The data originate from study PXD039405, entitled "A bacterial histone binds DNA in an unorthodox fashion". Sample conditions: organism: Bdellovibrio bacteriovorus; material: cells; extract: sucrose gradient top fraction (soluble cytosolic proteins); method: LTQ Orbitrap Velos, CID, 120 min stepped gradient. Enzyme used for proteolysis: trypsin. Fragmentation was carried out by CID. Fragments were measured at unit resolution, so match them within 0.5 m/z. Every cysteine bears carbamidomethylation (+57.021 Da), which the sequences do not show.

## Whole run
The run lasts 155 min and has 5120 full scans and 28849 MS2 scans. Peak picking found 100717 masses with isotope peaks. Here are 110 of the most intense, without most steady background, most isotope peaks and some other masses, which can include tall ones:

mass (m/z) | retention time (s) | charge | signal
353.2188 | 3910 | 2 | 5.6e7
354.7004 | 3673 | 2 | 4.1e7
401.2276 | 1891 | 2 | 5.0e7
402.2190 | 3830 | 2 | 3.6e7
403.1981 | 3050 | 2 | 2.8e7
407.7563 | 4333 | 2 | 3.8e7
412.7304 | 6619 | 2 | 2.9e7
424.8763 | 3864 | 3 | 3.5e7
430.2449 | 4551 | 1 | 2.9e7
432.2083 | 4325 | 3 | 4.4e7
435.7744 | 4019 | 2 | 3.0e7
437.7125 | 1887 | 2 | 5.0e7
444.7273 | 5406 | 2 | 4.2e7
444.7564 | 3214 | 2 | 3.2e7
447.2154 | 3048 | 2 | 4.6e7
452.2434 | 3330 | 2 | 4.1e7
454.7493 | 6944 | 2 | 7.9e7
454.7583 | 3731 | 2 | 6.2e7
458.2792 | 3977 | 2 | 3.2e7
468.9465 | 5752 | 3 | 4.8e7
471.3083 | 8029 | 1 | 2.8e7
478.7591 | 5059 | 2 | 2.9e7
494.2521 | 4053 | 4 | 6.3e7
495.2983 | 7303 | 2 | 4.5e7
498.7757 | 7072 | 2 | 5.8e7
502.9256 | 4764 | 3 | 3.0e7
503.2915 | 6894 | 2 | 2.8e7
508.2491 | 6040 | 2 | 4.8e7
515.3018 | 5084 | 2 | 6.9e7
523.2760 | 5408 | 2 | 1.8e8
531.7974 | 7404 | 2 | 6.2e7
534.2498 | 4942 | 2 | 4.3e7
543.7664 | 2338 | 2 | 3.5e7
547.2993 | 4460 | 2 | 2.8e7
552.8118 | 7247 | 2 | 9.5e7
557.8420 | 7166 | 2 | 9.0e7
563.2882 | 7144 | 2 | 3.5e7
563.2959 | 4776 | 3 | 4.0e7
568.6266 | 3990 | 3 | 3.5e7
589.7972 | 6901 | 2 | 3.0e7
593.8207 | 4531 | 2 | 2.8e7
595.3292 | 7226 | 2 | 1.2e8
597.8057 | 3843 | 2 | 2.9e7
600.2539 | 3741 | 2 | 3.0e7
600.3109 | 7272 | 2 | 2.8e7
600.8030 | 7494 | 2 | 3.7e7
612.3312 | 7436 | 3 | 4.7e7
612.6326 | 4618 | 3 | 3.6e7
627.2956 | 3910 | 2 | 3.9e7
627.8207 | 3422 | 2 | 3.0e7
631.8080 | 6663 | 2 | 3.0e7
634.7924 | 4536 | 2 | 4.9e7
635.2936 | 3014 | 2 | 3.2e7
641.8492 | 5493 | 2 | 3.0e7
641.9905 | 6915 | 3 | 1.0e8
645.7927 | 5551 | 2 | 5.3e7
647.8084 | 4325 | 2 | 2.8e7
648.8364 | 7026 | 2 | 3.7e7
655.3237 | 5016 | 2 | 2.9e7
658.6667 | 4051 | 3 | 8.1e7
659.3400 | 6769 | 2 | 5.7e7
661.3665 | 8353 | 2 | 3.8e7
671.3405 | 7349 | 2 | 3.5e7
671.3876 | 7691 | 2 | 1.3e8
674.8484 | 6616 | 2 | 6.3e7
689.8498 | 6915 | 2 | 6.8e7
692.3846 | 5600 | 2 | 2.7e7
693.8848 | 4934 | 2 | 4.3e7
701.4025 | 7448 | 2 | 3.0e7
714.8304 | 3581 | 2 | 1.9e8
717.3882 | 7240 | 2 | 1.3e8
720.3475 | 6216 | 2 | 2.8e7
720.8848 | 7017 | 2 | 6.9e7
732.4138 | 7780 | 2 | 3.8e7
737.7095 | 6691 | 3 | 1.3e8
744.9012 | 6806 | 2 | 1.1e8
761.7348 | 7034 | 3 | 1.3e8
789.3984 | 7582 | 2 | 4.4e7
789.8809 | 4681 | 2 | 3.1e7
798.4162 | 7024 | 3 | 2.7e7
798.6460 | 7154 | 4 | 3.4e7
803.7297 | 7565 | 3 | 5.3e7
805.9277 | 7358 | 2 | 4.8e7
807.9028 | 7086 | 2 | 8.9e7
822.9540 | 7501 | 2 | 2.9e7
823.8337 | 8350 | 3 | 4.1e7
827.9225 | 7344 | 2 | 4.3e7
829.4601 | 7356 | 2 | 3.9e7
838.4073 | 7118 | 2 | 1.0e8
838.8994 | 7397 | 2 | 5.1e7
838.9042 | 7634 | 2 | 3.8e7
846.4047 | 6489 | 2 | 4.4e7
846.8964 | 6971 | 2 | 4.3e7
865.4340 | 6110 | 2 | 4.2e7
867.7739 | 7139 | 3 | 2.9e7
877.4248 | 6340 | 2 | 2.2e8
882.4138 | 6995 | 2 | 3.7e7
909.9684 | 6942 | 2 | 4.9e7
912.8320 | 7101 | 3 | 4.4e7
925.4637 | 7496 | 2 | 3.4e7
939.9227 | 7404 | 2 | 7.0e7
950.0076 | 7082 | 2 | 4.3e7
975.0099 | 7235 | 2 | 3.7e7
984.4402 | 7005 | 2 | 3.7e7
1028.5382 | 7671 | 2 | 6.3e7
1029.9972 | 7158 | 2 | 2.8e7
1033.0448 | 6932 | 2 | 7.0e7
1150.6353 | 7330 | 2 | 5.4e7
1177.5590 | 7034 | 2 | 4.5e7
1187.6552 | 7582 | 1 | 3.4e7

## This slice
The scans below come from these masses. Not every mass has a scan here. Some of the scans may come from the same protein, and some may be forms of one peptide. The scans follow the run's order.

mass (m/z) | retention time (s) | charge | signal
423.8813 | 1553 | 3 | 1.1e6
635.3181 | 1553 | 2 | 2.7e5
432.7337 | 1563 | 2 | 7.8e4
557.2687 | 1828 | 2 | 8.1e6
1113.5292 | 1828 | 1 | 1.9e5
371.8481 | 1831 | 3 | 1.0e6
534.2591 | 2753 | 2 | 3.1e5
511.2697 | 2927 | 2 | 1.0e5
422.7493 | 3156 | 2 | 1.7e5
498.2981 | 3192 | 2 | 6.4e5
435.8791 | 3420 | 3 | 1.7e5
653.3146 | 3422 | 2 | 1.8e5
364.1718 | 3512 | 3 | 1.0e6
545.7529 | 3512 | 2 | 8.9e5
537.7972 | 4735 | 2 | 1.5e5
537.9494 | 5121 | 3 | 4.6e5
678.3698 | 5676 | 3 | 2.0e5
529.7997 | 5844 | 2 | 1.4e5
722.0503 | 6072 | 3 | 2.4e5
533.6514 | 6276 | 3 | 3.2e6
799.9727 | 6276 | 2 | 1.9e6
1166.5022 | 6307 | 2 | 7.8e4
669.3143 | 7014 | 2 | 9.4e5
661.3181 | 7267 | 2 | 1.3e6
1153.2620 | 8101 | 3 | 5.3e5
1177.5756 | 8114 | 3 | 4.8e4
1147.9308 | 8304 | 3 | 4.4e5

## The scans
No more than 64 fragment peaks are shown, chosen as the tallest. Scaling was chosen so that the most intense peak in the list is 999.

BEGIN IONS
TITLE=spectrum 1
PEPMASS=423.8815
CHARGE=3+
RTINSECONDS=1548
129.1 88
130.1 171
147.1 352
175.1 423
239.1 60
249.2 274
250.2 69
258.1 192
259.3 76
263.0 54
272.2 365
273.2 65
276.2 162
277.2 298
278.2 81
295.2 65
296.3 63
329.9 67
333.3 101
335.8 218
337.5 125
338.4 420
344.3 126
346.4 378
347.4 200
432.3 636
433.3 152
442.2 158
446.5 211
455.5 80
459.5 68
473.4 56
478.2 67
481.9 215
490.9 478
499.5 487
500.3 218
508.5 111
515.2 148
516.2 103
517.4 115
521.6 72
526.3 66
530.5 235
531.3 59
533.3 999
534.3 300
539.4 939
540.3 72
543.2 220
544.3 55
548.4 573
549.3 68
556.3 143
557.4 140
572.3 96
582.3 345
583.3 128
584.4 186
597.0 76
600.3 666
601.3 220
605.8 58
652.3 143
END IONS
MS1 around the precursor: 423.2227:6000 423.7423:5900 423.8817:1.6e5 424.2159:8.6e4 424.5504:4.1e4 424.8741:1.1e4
Annotation:
a(1)	129.1
y(1)	175.1
b(2)	272.2
y(6)++	335.8
y(4)	432.3
y(4) iso1	433.3
b(10)-H2O++	481.9
b(10)++	490.9
y(5)-H2O	515.2
y(5)	533.3
y(5) iso1	534.3
b(11)++	548.4
b(6)	600.3
b(6) iso1	601.3
Plausible peptides: {"RDGIGTHTAADR": "99%"}
Protein: Leucine dehydrogenase (Bd2028, Q6MLI1)

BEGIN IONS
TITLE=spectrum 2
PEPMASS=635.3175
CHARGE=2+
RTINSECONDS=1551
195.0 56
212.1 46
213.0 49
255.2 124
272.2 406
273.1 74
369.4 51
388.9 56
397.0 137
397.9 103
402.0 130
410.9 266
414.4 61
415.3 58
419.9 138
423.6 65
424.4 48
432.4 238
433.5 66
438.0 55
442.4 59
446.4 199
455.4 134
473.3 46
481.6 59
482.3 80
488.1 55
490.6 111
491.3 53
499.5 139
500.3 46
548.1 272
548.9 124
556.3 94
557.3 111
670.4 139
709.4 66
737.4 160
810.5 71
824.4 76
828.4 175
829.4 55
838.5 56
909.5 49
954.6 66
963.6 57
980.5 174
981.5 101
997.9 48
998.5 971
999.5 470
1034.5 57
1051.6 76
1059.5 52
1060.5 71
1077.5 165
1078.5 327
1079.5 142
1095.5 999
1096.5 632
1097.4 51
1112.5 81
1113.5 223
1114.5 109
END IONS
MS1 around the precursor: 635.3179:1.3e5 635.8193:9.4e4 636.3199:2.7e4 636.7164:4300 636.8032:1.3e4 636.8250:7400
Annotation:
b(2)-NH3	255.2
b(2)	272.2
b(8)++	419.9
y(4)	432.4
y(4) iso1	433.5
b(4)	442.4
b(9)++	455.4
b(5)-NH3	482.3
y(11)++	557.3
y(6)	670.4
a(7)	709.4
b(7)	737.4
y(8)	828.4
y(8) iso1	829.4
b(8)	838.5
b(9)	909.5
b(10)-NH3	963.6
b(10)	980.5
y(10)	998.5
y(10) iso1	999.5
b(11)-H2O	1077.5
b(11)-NH3	1078.5
b(11)-NH3 iso1	1079.5
b(11)	1095.5
b(11) iso1	1096.5
y(11)	1113.5
y(11) iso1	1114.5
Plausible peptides: {"RDGIGTHTAADR": "99%"}
Protein: Leucine dehydrogenase (Bd2028, Q6MLI1)

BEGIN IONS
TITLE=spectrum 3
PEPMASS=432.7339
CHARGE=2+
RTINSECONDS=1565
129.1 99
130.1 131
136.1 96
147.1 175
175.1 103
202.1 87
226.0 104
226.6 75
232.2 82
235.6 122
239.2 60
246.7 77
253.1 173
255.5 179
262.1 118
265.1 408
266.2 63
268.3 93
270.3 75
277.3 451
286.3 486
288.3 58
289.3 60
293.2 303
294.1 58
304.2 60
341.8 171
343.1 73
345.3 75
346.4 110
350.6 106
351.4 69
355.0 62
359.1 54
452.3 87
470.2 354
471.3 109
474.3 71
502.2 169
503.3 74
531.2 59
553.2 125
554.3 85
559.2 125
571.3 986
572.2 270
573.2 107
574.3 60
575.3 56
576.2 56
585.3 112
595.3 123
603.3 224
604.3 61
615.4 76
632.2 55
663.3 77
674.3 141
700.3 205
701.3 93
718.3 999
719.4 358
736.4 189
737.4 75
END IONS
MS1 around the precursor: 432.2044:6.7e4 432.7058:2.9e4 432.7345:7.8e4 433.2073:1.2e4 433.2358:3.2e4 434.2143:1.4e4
Annotation: nothing assigned
Plausible peptides: not identified

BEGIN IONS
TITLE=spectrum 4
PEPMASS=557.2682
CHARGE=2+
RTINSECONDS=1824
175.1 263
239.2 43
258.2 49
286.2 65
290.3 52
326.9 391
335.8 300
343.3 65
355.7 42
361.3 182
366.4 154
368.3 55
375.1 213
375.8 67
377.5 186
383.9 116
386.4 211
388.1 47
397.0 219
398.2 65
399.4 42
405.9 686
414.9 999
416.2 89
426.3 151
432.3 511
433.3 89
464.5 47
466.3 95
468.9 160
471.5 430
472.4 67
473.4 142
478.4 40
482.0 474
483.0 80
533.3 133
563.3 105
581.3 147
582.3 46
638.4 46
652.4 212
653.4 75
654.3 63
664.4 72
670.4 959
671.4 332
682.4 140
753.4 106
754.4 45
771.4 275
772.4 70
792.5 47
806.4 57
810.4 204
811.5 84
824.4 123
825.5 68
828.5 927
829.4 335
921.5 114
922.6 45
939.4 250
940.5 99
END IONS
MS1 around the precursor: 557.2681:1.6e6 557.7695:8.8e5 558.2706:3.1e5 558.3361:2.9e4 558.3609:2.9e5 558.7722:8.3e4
Against scan 2, this peptide measures about 156.10 Da lighter. Recurring here: that scan's y(4), y(6) and y(8). Shifted by that mass: that scan's b(4) to 286.2 (b(3) here), b(7) to 581.3 (b(6) here), b(8) to 682.4 (b(7) here), b(9) to 753.4 (b(8) here), b(10) to 824.4 (b(9) here).
Annotation:
y(1)	175.1
a(3)	258.2
b(3)	286.2
y(2)	290.3
y(6)++	335.8
y(3)	361.3
b(8)++ or y(7)-H2O++	377.5
y(7)++	386.4
y(8)++	414.9
b(5)-H2O	426.3
y(4)	432.3
y(4) iso1	433.3
y(9)++	471.5
y(5)	533.3
b(6)-H2O	563.3
b(6)	581.3
b(6) iso1	582.3
b(7)-H2O	664.4
y(6)	670.4
y(6) iso1	671.4
b(7)	682.4
b(8)	753.4
y(7)	771.4
y(7) iso1	772.4
b(9)-H2O	806.4
y(8)-H2O	810.4
y(8)-H2O iso1	811.5
b(9)	824.4
b(9) iso1	825.5
y(8)	828.5
y(8) iso1	829.4
b(10)-H2O	921.5
b(10)-H2O iso1	922.6
b(10)	939.4
b(10) iso1	940.5
Plausible peptides: {"DGIGTHTAADR": "99%"}
Protein: Leucine dehydrogenase (Bd2028, Q6MLI1)

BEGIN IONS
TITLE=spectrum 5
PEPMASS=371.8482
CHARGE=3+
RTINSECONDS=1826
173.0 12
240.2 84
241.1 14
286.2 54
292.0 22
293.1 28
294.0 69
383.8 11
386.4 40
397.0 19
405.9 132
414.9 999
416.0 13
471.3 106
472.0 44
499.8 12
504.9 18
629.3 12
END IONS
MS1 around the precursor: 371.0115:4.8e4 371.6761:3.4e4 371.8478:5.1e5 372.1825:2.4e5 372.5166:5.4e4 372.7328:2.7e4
Same neutral mass as scan 4, at another charge and at about the same time. Recurring here: that scan's b(3), y(7)++, y(8)++ and y(9)++.
Annotation:
b(3)	286.2
y(7)++	386.4
y(8)-H2O++	405.9
y(8)++	414.9
y(9)++	471.3
Plausible peptides: {"DGIGTHTAADR": "90%"}
Protein: Leucine dehydrogenase (Bd2028, Q6MLI1)

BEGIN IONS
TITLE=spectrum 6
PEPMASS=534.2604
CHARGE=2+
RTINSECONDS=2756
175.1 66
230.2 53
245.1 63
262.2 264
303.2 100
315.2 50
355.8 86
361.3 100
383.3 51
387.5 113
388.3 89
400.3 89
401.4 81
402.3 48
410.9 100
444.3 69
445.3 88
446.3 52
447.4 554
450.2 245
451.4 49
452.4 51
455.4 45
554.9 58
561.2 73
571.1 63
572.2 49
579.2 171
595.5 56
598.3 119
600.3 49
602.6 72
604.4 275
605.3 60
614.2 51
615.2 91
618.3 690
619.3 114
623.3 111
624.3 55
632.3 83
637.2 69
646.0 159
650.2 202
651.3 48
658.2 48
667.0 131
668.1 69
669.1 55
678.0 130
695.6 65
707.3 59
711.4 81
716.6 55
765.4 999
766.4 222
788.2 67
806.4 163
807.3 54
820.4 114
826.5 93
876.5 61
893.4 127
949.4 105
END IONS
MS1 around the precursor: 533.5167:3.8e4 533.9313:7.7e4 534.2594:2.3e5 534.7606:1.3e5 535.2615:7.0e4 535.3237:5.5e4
Annotation:
y(2)	262.2
b(3)	303.2
y(3)	361.3
y(7)++	383.3
y(4)-H2O	400.3
y(8)++	447.4
b(4)	450.2
b(4) iso1	451.4
b(5)-H2O	561.2
b(5)	579.2
y(6)-H2O	600.3
y(6)	618.3
y(6) iso1	619.3
b(6)-H2O	632.3
b(6)	650.2
b(6) iso1	651.3
b(7)	707.3
y(7)	765.4
y(7) iso1	766.4
b(8)	806.4
b(8) iso1	807.3
b(9) or y(8)	893.4
Plausible peptides: {"SSQFEAGVSR": "99%"}
Protein: General secretion pathway protein C (gspC, Q6MMM7)

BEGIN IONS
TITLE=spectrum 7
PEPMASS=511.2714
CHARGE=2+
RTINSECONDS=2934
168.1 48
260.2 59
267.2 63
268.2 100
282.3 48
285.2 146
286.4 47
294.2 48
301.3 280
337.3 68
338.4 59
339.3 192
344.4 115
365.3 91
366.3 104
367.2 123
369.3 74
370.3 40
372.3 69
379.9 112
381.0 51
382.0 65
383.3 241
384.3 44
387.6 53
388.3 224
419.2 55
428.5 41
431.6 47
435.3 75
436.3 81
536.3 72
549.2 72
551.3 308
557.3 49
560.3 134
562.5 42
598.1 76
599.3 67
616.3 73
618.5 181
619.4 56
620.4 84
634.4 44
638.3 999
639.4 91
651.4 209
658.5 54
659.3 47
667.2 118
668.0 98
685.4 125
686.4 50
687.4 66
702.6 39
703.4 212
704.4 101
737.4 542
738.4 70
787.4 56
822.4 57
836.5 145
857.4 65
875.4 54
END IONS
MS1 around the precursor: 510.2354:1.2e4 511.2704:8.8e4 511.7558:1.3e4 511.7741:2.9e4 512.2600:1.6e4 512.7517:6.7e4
Annotation:
b(2)-H2O	168.1
b(3)-H2O	267.2
b(3)-NH3	268.2
b(3)	285.2
y(3)	301.3
b(4)-H2O	366.3
b(4)-NH3	367.2
b(4)	384.3
y(4)	388.3
y(5)	551.3
b(6)-H2O	616.3
y(6)-H2O	620.4
b(6)	634.4
y(6)	638.3
y(6) iso1	639.4
b(7)-H2O	703.4
y(7)	737.4
y(7) iso1	738.4
y(8)	836.5
b(9)-H2O	857.4
b(9)	875.4
Plausible peptides: {"QGVVSYSPGK": "99%"}
Protein: General secretion pathway protein C (gspC, Q6MMM7)

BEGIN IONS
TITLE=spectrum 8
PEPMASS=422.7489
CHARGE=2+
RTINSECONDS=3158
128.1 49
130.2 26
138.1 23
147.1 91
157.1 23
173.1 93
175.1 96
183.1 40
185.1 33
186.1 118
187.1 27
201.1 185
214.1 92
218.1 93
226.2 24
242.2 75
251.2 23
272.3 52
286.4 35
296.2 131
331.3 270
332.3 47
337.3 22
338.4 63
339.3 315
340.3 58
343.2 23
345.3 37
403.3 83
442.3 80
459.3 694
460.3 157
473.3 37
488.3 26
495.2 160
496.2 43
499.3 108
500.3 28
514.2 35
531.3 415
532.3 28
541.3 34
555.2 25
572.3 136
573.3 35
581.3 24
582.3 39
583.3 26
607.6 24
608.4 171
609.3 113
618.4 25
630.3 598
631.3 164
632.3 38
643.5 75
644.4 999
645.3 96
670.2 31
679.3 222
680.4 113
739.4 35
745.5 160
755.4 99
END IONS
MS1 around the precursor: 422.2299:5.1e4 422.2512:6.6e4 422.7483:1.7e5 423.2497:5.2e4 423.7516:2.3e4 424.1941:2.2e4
Annotation:
y(1)-H2O	157.1
a(2)	173.1
y(1)	175.1
b(2)-H2O	183.1
b(2)	201.1
b(3)-H2O	296.2
y(3)	403.3
b(4)	442.3
y(4)-NH3	514.2
y(4)	531.3
y(4) iso1	532.3
b(5)	541.3
y(5)	644.4
y(5) iso1	645.3
y(6)	745.5
Plausible peptides: {"VTLQVER": "90%"}
Protein: General secretion pathway protein C (gspC, Q6MMM7)

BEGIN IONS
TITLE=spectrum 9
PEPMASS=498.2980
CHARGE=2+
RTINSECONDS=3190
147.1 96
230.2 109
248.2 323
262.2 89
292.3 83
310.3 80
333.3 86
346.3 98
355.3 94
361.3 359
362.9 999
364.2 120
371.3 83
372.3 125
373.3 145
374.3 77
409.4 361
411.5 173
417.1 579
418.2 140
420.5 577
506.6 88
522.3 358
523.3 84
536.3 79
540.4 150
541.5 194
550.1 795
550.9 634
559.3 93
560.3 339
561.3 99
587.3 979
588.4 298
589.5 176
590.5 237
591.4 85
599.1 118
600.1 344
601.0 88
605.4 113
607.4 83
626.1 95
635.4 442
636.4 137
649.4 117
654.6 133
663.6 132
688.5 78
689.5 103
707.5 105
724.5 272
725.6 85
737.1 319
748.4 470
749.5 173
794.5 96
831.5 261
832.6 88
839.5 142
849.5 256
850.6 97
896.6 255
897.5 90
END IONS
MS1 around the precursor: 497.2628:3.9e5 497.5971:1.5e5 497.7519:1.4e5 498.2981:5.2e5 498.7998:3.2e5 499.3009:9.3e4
Annotation: nothing assigned
Plausible peptides: no confident match

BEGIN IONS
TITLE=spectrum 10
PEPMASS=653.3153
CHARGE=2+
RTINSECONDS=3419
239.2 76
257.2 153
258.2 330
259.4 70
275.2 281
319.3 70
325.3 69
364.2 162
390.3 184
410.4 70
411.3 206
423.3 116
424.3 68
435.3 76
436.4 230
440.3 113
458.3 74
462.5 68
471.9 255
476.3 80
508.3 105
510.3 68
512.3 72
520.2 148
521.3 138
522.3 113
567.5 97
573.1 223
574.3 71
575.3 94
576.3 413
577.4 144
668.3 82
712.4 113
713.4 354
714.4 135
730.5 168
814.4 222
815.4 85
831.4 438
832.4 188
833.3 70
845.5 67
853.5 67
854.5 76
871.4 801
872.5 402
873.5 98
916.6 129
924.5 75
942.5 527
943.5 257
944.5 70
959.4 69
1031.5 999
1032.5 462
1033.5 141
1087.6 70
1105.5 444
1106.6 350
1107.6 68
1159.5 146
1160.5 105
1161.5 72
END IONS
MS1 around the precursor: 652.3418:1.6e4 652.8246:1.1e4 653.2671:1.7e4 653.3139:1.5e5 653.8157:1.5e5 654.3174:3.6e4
Annotation:
y(2)-H2O	257.2
y(2)-NH3	258.2
y(2)	275.2
b(3)	364.2
y(3)	390.3
b(4)	435.3
y(7)++	436.4
y(8)++	471.9
b(6)-H2O	575.3
y(4)	576.3
y(4) iso1	577.4
b(7)-H2O	712.4
y(5)	713.4
y(5) iso1	714.4
b(7)	730.5
y(6)	814.4
y(6) iso1	815.4
y(7)-H2O	853.5
y(7)-NH3	854.5
y(7)	871.4
y(7) iso1	872.5
b(8)	916.6
y(8)-H2O	924.5
y(8)	942.5
y(8) iso1	943.5
b(9)	1031.5
b(9) iso1	1032.5
y(9)-H2O	1087.6
y(9)	1105.5
y(9) iso1	1106.6
b(10)	1159.5
b(10) iso1	1160.5
Plausible peptides: {"SIYAGTHWDQK": "99%"}
Protein: Predicted Zn-dependent protease (Bd0699, Q6MPY9)

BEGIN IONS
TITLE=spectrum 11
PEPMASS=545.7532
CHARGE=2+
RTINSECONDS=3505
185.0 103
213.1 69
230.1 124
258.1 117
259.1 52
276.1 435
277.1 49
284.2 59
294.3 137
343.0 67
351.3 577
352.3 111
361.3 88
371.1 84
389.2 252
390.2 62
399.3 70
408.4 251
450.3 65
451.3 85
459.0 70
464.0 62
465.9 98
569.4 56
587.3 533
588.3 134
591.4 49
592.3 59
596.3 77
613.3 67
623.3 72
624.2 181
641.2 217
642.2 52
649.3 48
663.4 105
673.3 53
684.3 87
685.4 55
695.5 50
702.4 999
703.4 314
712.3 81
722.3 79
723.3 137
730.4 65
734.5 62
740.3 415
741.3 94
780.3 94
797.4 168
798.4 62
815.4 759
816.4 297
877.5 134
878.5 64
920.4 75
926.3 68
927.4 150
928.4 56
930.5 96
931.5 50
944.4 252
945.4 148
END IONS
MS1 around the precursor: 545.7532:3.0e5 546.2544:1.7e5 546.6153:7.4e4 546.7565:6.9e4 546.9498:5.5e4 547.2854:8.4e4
Annotation:
b(2)-H2O	258.1
b(2)	276.1
y(2)	294.3
y(3)	351.3
y(3) iso1	352.3
a(3)	361.3
b(3)-H2O	371.1
b(3)	389.2
b(3) iso1	390.2
y(7)++	408.4
y(4)	450.3
y(8)++	465.9
y(5)	587.3
y(5) iso1	588.3
a(5)	613.3
b(5)-H2O	623.3
b(5)	641.2
b(5) iso1	642.2
y(6)-H2O	684.3
y(6)	702.4
y(6) iso1	703.4
a(6)	712.3
b(6)-H2O	722.3
b(6)	740.3
b(6) iso1	741.3
b(7)	797.4
y(7)	815.4
y(7) iso1	816.4
b(8)-H2O	926.3
y(8)	930.5
y(8) iso1	931.5
b(8)	944.4
b(8) iso1	945.4
Plausible peptides: {"CDIDHVGFK": "99%"}
Protein: Hypoxanthine phosphoribosyltransferase (hpt, Q6MIE2)

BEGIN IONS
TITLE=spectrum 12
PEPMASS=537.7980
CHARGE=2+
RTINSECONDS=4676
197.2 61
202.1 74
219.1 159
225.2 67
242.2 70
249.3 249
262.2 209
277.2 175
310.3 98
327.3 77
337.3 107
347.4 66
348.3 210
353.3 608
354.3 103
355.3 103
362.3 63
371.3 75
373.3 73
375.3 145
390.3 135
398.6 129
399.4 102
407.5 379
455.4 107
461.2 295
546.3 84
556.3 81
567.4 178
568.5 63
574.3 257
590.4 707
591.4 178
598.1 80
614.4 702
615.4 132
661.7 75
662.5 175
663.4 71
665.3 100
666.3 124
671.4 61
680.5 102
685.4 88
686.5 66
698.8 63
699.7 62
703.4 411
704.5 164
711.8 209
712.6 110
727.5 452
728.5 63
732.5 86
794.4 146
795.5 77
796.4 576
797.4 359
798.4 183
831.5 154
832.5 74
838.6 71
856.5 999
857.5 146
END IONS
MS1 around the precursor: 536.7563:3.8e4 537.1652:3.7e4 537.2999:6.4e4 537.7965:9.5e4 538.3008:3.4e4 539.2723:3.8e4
Annotation:
b(2)-NH3	202.1
b(2)	219.1
y(3)	347.4
b(3)	348.3
b(4)	461.2
a(5)	546.3
b(5)-H2O	556.3
b(5)	574.3
y(6)	614.4
y(6) iso1	615.4
b(6)	671.4
y(7)	727.5
y(8)-H2O	838.6
y(8)	856.5
y(8) iso1	857.5
Plausible peptides: {"AM[Oxidation]EILPGSLK": "99%"}
Protein: Predicted Zn-dependent protease (Bd0699, Q6MPY9)

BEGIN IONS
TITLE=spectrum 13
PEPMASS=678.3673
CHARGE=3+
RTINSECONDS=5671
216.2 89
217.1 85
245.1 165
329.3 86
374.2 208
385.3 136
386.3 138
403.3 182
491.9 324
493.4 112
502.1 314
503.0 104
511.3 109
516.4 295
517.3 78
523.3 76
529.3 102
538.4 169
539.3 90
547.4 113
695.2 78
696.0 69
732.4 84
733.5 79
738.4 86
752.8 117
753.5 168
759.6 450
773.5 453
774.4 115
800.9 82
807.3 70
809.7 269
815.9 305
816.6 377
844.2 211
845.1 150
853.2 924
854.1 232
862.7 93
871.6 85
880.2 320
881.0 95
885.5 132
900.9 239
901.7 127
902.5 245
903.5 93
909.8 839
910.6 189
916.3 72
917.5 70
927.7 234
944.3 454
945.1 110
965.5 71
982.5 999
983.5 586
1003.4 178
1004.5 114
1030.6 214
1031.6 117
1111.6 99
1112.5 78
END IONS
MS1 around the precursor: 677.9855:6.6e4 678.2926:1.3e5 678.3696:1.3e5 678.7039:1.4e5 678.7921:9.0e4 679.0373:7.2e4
Annotation:
b(2)	216.2
b(3) or b(6)++	329.3
y(3)	403.3
y(8)-H2O++	493.4
y(8)++	502.1
b(5)-H2O	511.3
y(4)	516.4
y(4) iso1	517.3
b(5)	529.3
b(13)++	759.6
y(6)	773.5
y(6) iso1	774.4
y(13)++	809.7
b(14)++	815.9
y(14)++	853.2
b(15)++	880.2
y(7)-NH3	885.5
y(7)	902.5
y(7) iso1	903.5
y(15)++	909.8
b(16)++	944.3
y(8)	1003.4
y(8) iso1	1004.5
b(9)	1030.6
b(9) iso1	1031.6
Plausible peptides: {"TNLSLKPYLTEEQIQQK": "50%", "TNLSLKPYITEEQIQQK": "50%"}
Leucine and isoleucine cannot be told apart here.
Protein: Hypoxanthine phosphoribosyltransferase (hpt, Q6MIE2)

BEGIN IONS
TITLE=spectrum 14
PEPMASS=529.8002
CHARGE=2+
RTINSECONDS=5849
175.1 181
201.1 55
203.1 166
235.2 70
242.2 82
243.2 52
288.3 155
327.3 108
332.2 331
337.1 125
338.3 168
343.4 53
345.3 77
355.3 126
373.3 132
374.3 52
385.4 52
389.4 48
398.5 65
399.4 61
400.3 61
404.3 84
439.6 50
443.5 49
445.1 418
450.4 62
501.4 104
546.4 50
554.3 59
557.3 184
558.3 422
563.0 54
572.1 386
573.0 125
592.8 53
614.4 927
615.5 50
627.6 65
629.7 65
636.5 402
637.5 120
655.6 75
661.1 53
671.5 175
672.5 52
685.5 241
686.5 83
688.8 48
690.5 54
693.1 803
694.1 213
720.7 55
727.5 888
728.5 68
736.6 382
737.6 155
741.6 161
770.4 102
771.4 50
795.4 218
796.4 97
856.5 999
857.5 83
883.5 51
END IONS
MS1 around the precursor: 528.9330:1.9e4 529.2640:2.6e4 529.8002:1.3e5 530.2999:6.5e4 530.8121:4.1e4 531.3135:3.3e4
Compared with scan 12, this peptide measures about 16.00 Da lighter. Recurring here: that scan's y(6), y(7) and y(8). Moved by the same mass: scan 12's b(2) to 203.1, b(3) to 332.2, b(4) to 445.1, b(5) to 558.3.
Annotation:
a(2)	175.1
b(2)	203.1
y(2)-H2O	242.2
b(3)	332.2
y(4)	404.3
b(4)	445.1
y(5)	501.4
b(5)	558.3
y(6)	614.4
y(6) iso1	615.5
y(7)	727.5
y(7) iso1	728.5
y(8)	856.5
y(8) iso1	857.5
Plausible peptides: {"AMEILPGSLK": "98%"}
Protein: Predicted Zn-dependent protease (Bd0699, Q6MPY9)

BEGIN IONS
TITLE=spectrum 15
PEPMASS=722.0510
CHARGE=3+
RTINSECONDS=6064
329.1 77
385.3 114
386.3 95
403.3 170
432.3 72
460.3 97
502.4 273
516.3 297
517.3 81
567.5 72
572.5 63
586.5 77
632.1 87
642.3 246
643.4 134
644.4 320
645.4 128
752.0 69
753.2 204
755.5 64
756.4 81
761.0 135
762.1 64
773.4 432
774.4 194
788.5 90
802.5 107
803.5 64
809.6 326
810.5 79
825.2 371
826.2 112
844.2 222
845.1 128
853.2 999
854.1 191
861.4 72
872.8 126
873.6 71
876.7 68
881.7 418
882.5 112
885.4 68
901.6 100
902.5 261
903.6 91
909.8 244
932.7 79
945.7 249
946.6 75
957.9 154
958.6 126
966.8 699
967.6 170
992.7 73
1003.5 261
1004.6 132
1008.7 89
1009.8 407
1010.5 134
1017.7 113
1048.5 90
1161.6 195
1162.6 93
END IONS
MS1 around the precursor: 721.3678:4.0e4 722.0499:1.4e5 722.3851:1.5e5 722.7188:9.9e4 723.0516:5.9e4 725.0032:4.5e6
Annotation:
b(3)-H2O	329.1
y(3)-H2O	385.3
y(3)	403.3
a(4)	432.3
b(4)	460.3
y(8)++ or y(12)+++	502.4
y(4)	516.3
y(4) iso1	517.3
b(10)-H2O++	572.5
b(11)++	632.1
b(6)-H2O	642.3
b(6)-H2O iso1	643.4
y(5)	644.4
y(5) iso1	645.4
b(13)-H2O++	752.0
y(12)++	753.2
y(6)-H2O	755.5
y(6)-NH3	756.4
b(13)++	761.0
y(6)	773.4
y(6) iso1	774.4
b(7)	788.5
y(13)++	809.6
b(14)++	825.2
y(14)++	853.2
b(15)++	881.7
y(7)	902.5
y(7) iso1	903.6
y(15)++	909.8
b(16)++	945.7
y(16)++	966.8
y(8)	1003.5
y(8) iso1	1004.6
b(17)++	1009.8
b(9)	1048.5
b(10)	1161.6
b(10) iso1	1162.6
Plausible peptides: {"MTNLSLKPYLTEEQIQQK": "50%", "MTNLSLKPYITEEQIQQK": "50%"}
Leucine and isoleucine cannot be told apart here.
Protein: Hypoxanthine phosphoribosyltransferase (hpt, Q6MIE2)

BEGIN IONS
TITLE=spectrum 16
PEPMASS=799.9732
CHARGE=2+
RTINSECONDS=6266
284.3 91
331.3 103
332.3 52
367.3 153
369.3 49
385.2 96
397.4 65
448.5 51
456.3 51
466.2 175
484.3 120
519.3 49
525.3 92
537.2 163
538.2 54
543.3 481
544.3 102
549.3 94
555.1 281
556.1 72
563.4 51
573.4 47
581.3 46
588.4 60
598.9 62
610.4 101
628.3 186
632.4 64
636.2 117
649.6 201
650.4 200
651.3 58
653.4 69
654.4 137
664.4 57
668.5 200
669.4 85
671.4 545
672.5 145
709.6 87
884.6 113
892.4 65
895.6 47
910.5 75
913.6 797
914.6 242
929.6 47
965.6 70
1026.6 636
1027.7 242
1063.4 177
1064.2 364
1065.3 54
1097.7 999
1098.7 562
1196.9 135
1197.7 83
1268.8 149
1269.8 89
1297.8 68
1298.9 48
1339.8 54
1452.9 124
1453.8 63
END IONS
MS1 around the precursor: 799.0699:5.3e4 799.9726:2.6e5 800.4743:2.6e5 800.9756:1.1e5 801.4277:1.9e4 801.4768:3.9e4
Annotation:
b(3)-H2O	284.3
y(3)	331.3
b(4)-H2O	385.2
y(8)-H2O++	448.5
b(5)-H2O	484.3
y(5)-H2O	525.3
y(5)	543.3
y(5) iso1	544.3
y(10)++	549.3
b(6)	573.4
y(11)++	598.9
y(12)++	649.6
y(6)-H2O	653.4
y(6)-NH3	654.4
b(7)-H2O	668.5
b(7)-H2O iso1	669.4
y(6)	671.4
y(6) iso1	672.5
y(8)-H2O	895.6
b(9)-H2O	910.5
y(8)	913.6
y(8) iso1	914.6
y(9)	1026.6
y(9) iso1	1027.7
y(10)	1097.7
y(10) iso1	1098.7
y(11)	1196.9
y(11) iso1	1197.7
b(12)	1268.8
b(12) iso1	1269.8
y(12)	1297.8
y(12) iso1	1298.9
b(13)	1339.8
b(14)	1452.9
b(14) iso1	1453.8
Plausible peptides: {"SLTTVALLEKPDALK": "99%"}
Protein: Hypoxanthine phosphoribosyltransferase (hpt, Q6MIE2)

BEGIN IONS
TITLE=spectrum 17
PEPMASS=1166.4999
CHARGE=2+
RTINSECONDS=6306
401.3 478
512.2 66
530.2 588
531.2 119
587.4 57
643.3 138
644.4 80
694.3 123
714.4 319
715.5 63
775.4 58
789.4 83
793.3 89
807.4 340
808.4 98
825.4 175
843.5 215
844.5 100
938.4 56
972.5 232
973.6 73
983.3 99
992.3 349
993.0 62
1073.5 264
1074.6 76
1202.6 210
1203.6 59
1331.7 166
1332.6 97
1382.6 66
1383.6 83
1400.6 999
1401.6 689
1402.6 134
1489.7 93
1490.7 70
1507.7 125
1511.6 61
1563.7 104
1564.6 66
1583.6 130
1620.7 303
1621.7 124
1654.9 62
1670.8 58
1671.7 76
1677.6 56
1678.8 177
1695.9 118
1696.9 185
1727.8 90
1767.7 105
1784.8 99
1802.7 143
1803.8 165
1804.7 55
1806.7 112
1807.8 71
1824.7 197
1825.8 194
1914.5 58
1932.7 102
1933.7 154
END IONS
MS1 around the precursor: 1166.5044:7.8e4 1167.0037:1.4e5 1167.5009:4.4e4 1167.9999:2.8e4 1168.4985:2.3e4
Annotation: nothing assigned
Plausible peptides: none found

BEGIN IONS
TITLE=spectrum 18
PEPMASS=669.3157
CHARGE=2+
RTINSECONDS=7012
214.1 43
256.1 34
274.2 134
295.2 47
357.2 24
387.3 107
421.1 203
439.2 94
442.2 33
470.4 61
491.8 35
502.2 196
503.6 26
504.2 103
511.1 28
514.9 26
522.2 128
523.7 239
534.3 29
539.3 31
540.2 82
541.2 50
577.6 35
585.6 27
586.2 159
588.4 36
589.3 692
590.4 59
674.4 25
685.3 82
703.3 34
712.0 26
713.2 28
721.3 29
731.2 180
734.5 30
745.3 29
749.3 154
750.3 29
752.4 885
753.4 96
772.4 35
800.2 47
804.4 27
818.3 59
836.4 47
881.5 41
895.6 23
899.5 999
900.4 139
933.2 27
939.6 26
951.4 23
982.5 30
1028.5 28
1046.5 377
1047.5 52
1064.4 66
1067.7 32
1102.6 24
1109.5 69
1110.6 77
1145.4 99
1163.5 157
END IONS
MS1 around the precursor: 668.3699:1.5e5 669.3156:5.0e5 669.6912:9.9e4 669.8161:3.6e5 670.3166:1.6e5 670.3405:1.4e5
Annotation:
y(2)-H2O	256.1
y(2)	274.2
y(5)++	295.2
y(3)	387.3
b(4)-H2O	421.1
b(4)	439.2
y(4)	502.2
y(8)++	523.7
b(5)	586.2
y(5)	589.3
y(5) iso1	590.4
a(6)	721.3
b(6)-H2O	731.2
b(6)	749.3
b(6) iso1	750.3
y(6)	752.4
y(6) iso1	753.4
b(7)-H2O	818.3
b(7)	836.4
y(7)-H2O	881.5
y(7)	899.5
y(7) iso1	900.4
b(8)	951.4
y(8)-H2O	1028.5
y(8)	1046.5
y(8) iso1	1047.5
b(9)	1064.4
b(10)-H2O	1145.4
b(10)	1163.5
Plausible peptides: {"GSFM[Oxidation]FYSDLVR": "99%"}
Protein: Hypoxanthine phosphoribosyltransferase (hpt, Q6MIE2)

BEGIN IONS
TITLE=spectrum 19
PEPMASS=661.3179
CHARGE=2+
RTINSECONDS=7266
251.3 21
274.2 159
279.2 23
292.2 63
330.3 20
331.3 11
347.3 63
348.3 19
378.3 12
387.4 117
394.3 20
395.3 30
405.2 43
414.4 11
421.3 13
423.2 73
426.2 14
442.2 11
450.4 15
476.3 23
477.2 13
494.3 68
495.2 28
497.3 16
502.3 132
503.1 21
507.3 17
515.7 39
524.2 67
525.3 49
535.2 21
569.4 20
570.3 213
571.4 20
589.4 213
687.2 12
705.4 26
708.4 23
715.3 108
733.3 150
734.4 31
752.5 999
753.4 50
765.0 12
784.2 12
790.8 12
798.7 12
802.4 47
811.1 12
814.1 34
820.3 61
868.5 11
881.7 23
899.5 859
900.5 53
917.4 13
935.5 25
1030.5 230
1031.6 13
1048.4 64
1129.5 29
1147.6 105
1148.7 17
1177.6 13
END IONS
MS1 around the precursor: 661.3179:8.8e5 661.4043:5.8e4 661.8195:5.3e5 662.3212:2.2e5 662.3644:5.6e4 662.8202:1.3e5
Relative to scan 18, the neutral mass is about 16.00 Da lighter. Shared peaks include that scan's y(3), y(4), y(5), y(6) and y(7). Moved by the same mass: scan 18's b(4) to 423.2, b(5) to 570.3, b(6) to 733.3, b(7) to 820.3, b(8) to 935.5.
Annotation:
b(3)-H2O or y(2)	274.2
b(3)	292.2
y(3)	387.4
a(4)	395.3
b(4)-H2O	405.2
b(4)	423.2
y(4)	502.3
b(5)	570.3
y(5)	589.4
a(6)	705.4
b(6)-H2O	715.3
b(6)	733.3
y(6)	752.5
y(6) iso1	753.4
b(7)-H2O	802.4
b(7)	820.3
y(7)	899.5
y(7) iso1	900.5
b(8)	935.5
y(8)	1030.5
y(8) iso1	1031.6
b(9)	1048.4
b(10)-H2O	1129.5
b(10)	1147.6
b(10) iso1	1148.7
Plausible peptides: {"GSFMFYSDLVR": "99%"}
Protein: Hypoxanthine phosphoribosyltransferase (hpt, Q6MIE2)

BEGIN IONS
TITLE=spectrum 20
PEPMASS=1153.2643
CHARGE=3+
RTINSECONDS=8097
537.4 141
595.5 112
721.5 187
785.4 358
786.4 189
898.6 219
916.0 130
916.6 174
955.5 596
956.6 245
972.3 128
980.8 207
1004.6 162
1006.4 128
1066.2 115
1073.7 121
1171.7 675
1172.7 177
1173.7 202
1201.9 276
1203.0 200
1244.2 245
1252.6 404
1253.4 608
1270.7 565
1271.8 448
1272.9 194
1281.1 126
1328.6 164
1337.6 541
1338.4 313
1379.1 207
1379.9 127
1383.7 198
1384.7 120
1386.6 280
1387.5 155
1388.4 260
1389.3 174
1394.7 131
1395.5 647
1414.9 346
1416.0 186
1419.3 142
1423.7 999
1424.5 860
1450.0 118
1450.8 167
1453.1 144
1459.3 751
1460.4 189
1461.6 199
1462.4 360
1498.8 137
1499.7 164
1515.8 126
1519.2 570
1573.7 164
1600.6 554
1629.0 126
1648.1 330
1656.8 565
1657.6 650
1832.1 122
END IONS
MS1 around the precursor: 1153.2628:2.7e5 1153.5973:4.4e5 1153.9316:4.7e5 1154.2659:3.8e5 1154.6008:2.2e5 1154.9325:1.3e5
Annotation:
y(4)	537.4
b(6)-H2O	595.5
y(6)	785.4
y(6) iso1	786.4
y(7)	898.6
b(17)++	916.0
y(8)	955.5
y(8) iso1	956.6
b(18)++	980.8
y(10)	1171.7
y(10) iso1	1172.7
b(22)++	1201.9
y(11)	1270.7
y(11) iso1	1271.8
b(24)++	1281.1
b(25)++	1337.6
y(12)	1383.7
y(12) iso1	1384.7
y(24)++	1394.7
y(25)++	1423.7
b(27)++	1461.6
y(13)	1498.8
b(30)++	1656.8
Plausible peptides: {"VTLDLAGPVENCHVILVEDIVDTGLTM[Oxidation]NYLK": "99%"}
Protein: Hypoxanthine phosphoribosyltransferase (hpt, Q6MIE2)

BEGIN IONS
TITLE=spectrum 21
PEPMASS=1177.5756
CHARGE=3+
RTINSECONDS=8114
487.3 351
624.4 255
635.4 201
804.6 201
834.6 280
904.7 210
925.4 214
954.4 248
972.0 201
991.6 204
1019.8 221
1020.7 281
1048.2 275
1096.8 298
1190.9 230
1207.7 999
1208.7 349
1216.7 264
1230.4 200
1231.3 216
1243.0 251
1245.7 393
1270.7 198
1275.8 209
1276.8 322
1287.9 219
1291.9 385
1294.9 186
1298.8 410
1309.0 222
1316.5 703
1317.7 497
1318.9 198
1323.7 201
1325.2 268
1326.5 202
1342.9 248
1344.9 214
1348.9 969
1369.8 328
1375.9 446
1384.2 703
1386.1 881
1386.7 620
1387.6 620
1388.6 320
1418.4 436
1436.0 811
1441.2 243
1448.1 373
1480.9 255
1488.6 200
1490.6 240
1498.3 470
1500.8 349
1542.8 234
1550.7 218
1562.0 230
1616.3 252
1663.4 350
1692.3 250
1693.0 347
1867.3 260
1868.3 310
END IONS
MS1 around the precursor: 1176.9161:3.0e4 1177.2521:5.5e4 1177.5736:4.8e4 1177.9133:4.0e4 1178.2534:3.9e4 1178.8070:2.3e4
Annotation:
y(5)	635.4
y(7)	834.6
b(18)++	1048.2
y(19)++	1190.9
y(10)	1207.7
y(10) iso1	1208.7
b(22)++	1291.9
b(23)++	1348.9
b(24)++	1384.2
y(23)++	1386.1
y(24)++	1436.0
b(25)++	1448.1
b(27)++	1562.0
y(27)++	1616.3
b(29)++	1692.3
Plausible peptides: {"IANDFVVGYGLDYQGYYRN[Deamidated]LPYIAQVQNFQ at M+1": "30%", "IANDFVVGYGLDYQ[Deamidated]GYYRNLPYIAQVQNFQ at M+1": "20%"}
Protein: Hypoxanthine phosphoribosyltransferase (hpt, Q6MIE2), if the peptide is right

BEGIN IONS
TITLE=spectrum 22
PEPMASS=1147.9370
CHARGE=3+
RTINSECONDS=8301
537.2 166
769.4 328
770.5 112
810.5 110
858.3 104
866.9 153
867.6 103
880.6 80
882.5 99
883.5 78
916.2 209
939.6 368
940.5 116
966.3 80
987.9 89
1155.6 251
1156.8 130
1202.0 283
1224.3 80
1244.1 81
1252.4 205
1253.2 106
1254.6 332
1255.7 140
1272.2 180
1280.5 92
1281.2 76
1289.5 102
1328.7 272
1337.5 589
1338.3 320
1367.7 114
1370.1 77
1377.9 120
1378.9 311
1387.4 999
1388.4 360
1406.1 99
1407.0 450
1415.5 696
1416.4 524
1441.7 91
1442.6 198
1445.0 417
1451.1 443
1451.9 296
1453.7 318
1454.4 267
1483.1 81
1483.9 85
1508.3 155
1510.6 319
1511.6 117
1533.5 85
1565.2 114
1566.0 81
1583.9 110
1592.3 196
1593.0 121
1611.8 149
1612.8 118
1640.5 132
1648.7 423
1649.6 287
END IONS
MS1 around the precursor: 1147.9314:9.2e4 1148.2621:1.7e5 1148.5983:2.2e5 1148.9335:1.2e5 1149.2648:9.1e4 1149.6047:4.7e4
Against scan 20, this peptide measures about 15.98 Da lighter. The peaks in common include that scan's b(17)++, b(22)++, b(25)++ and y(4). Moved by the same mass, divided by the ion's charge: scan 20's b(27)++ to 1453.7, b(30)++ to 1648.7, y(6) to 769.4, y(7) to 882.5, y(8) to 939.6.
Annotation:
y(4)	537.2
y(6)	769.4
y(6) iso1	770.5
b(16)++	866.9
y(7)	882.5
b(17)++	916.2
y(8)	939.6
y(8) iso1	940.5
y(10)	1155.6
y(10) iso1	1156.8
b(22)++	1202.0
y(21)++	1224.3
b(23)++	1252.4
y(11)	1254.6
y(11) iso1	1255.7
b(25)++	1337.5
y(23)++	1338.3
y(12)	1367.7
y(24)-H2O++	1377.9
b(26)-H2O++	1378.9
y(25)++	1415.5
y(26)-H2O++	1441.7
y(26)++	1451.1
b(27)++	1453.7
b(28)++	1510.6
y(28)++	1565.2
b(29)++	1592.3
y(14)	1611.8
y(14) iso1	1612.8
b(30)++	1648.7
Plausible peptides: {"VTLDLAGPVENCHVILVEDIVDTGLTMNYLK": "90%"}
Protein: Hypoxanthine phosphoribosyltransferase (hpt, Q6MIE2)

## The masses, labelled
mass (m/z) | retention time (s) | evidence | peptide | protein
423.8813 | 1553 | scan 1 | RDGIGTHTAADR | Leucine dehydrogenase (Q6MLI1)
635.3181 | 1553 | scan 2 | RDGIGTHTAADR | Leucine dehydrogenase (Q6MLI1)
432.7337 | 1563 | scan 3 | unknown | -
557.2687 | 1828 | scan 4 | DGIGTHTAADR | Leucine dehydrogenase (Q6MLI1)
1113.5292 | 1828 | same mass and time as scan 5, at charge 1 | DGIGTHTAADR | Leucine dehydrogenase (Q6MLI1)
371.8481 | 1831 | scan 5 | DGIGTHTAADR | Leucine dehydrogenase (Q6MLI1)
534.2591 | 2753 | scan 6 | SSQFEAGVSR | gspC
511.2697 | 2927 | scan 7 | QGVVSYSPGK | gspC
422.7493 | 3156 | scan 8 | VTLQVER | gspC
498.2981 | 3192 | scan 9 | unknown | -
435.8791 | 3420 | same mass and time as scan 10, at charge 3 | SIYAGTHWDQK | Predicted Zn-dependent protease (Q6MPY9)
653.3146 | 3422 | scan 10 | SIYAGTHWDQK | Predicted Zn-dependent protease (Q6MPY9)
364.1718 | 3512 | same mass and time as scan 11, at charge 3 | CDIDHVGFK | hpt
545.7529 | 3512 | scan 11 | CDIDHVGFK | hpt
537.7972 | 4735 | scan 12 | AM[Oxidation]EILPGSLK | Predicted Zn-dependent protease (Q6MPY9)
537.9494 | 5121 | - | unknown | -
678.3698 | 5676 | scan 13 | TNLSLKPYLTEEQIQQK (I or L uncertain) | hpt
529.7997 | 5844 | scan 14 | AMEILPGSLK | Predicted Zn-dependent protease (Q6MPY9)
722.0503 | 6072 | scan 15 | MTNLSLKPYLTEEQIQQK (I or L uncertain) | hpt
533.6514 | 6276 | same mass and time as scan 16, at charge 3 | SLTTVALLEKPDALK | hpt
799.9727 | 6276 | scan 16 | SLTTVALLEKPDALK | hpt
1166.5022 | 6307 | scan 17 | unknown | -
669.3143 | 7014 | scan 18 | GSFM[Oxidation]FYSDLVR | hpt
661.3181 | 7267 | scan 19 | GSFMFYSDLVR | hpt
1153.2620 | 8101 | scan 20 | VTLDLAGPVENCHVILVEDIVDTGLTM[Oxidation]NYLK | hpt
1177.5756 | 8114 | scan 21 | IANDFVVGYGLDYQGYYRN[Deamidated]LPYIAQVQNFQ at M+1 (only a guess) | hpt, if the peptide is right
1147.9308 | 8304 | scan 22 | VTLDLAGPVENCHVILVEDIVDTGLTMNYLK | hpt

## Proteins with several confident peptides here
- Scans 1, 2, 4 and 5: 2 peptides of Leucine dehydrogenase (Bd2028, Q6MLI1). These scans cover residues 332-343 of its 376 residues.
- Scans 6, 7 and 8: 3 peptides of General secretion pathway protein C (gspC, Q6MMM7). These scans cover residues 53-62, 130-139 and 286-292 of its 304 residues.
- Scans 10, 12 and 14: 2 peptides of Predicted Zn-dependent protease (Bd0699, Q6MPY9). These scans cover residues 203-213 and 349-358 of its 463 residues.
- Scans 11, 13, 15, 16, 18, 19, 20 and 22: 6 peptides of Hypoxanthine phosphoribosyltransferase (hpt, Q6MIE2). These scans cover residues 3-20, 45-55, 83-113, 123-137 and 140-148 of its 178 residues. Scan 21 may belong here too.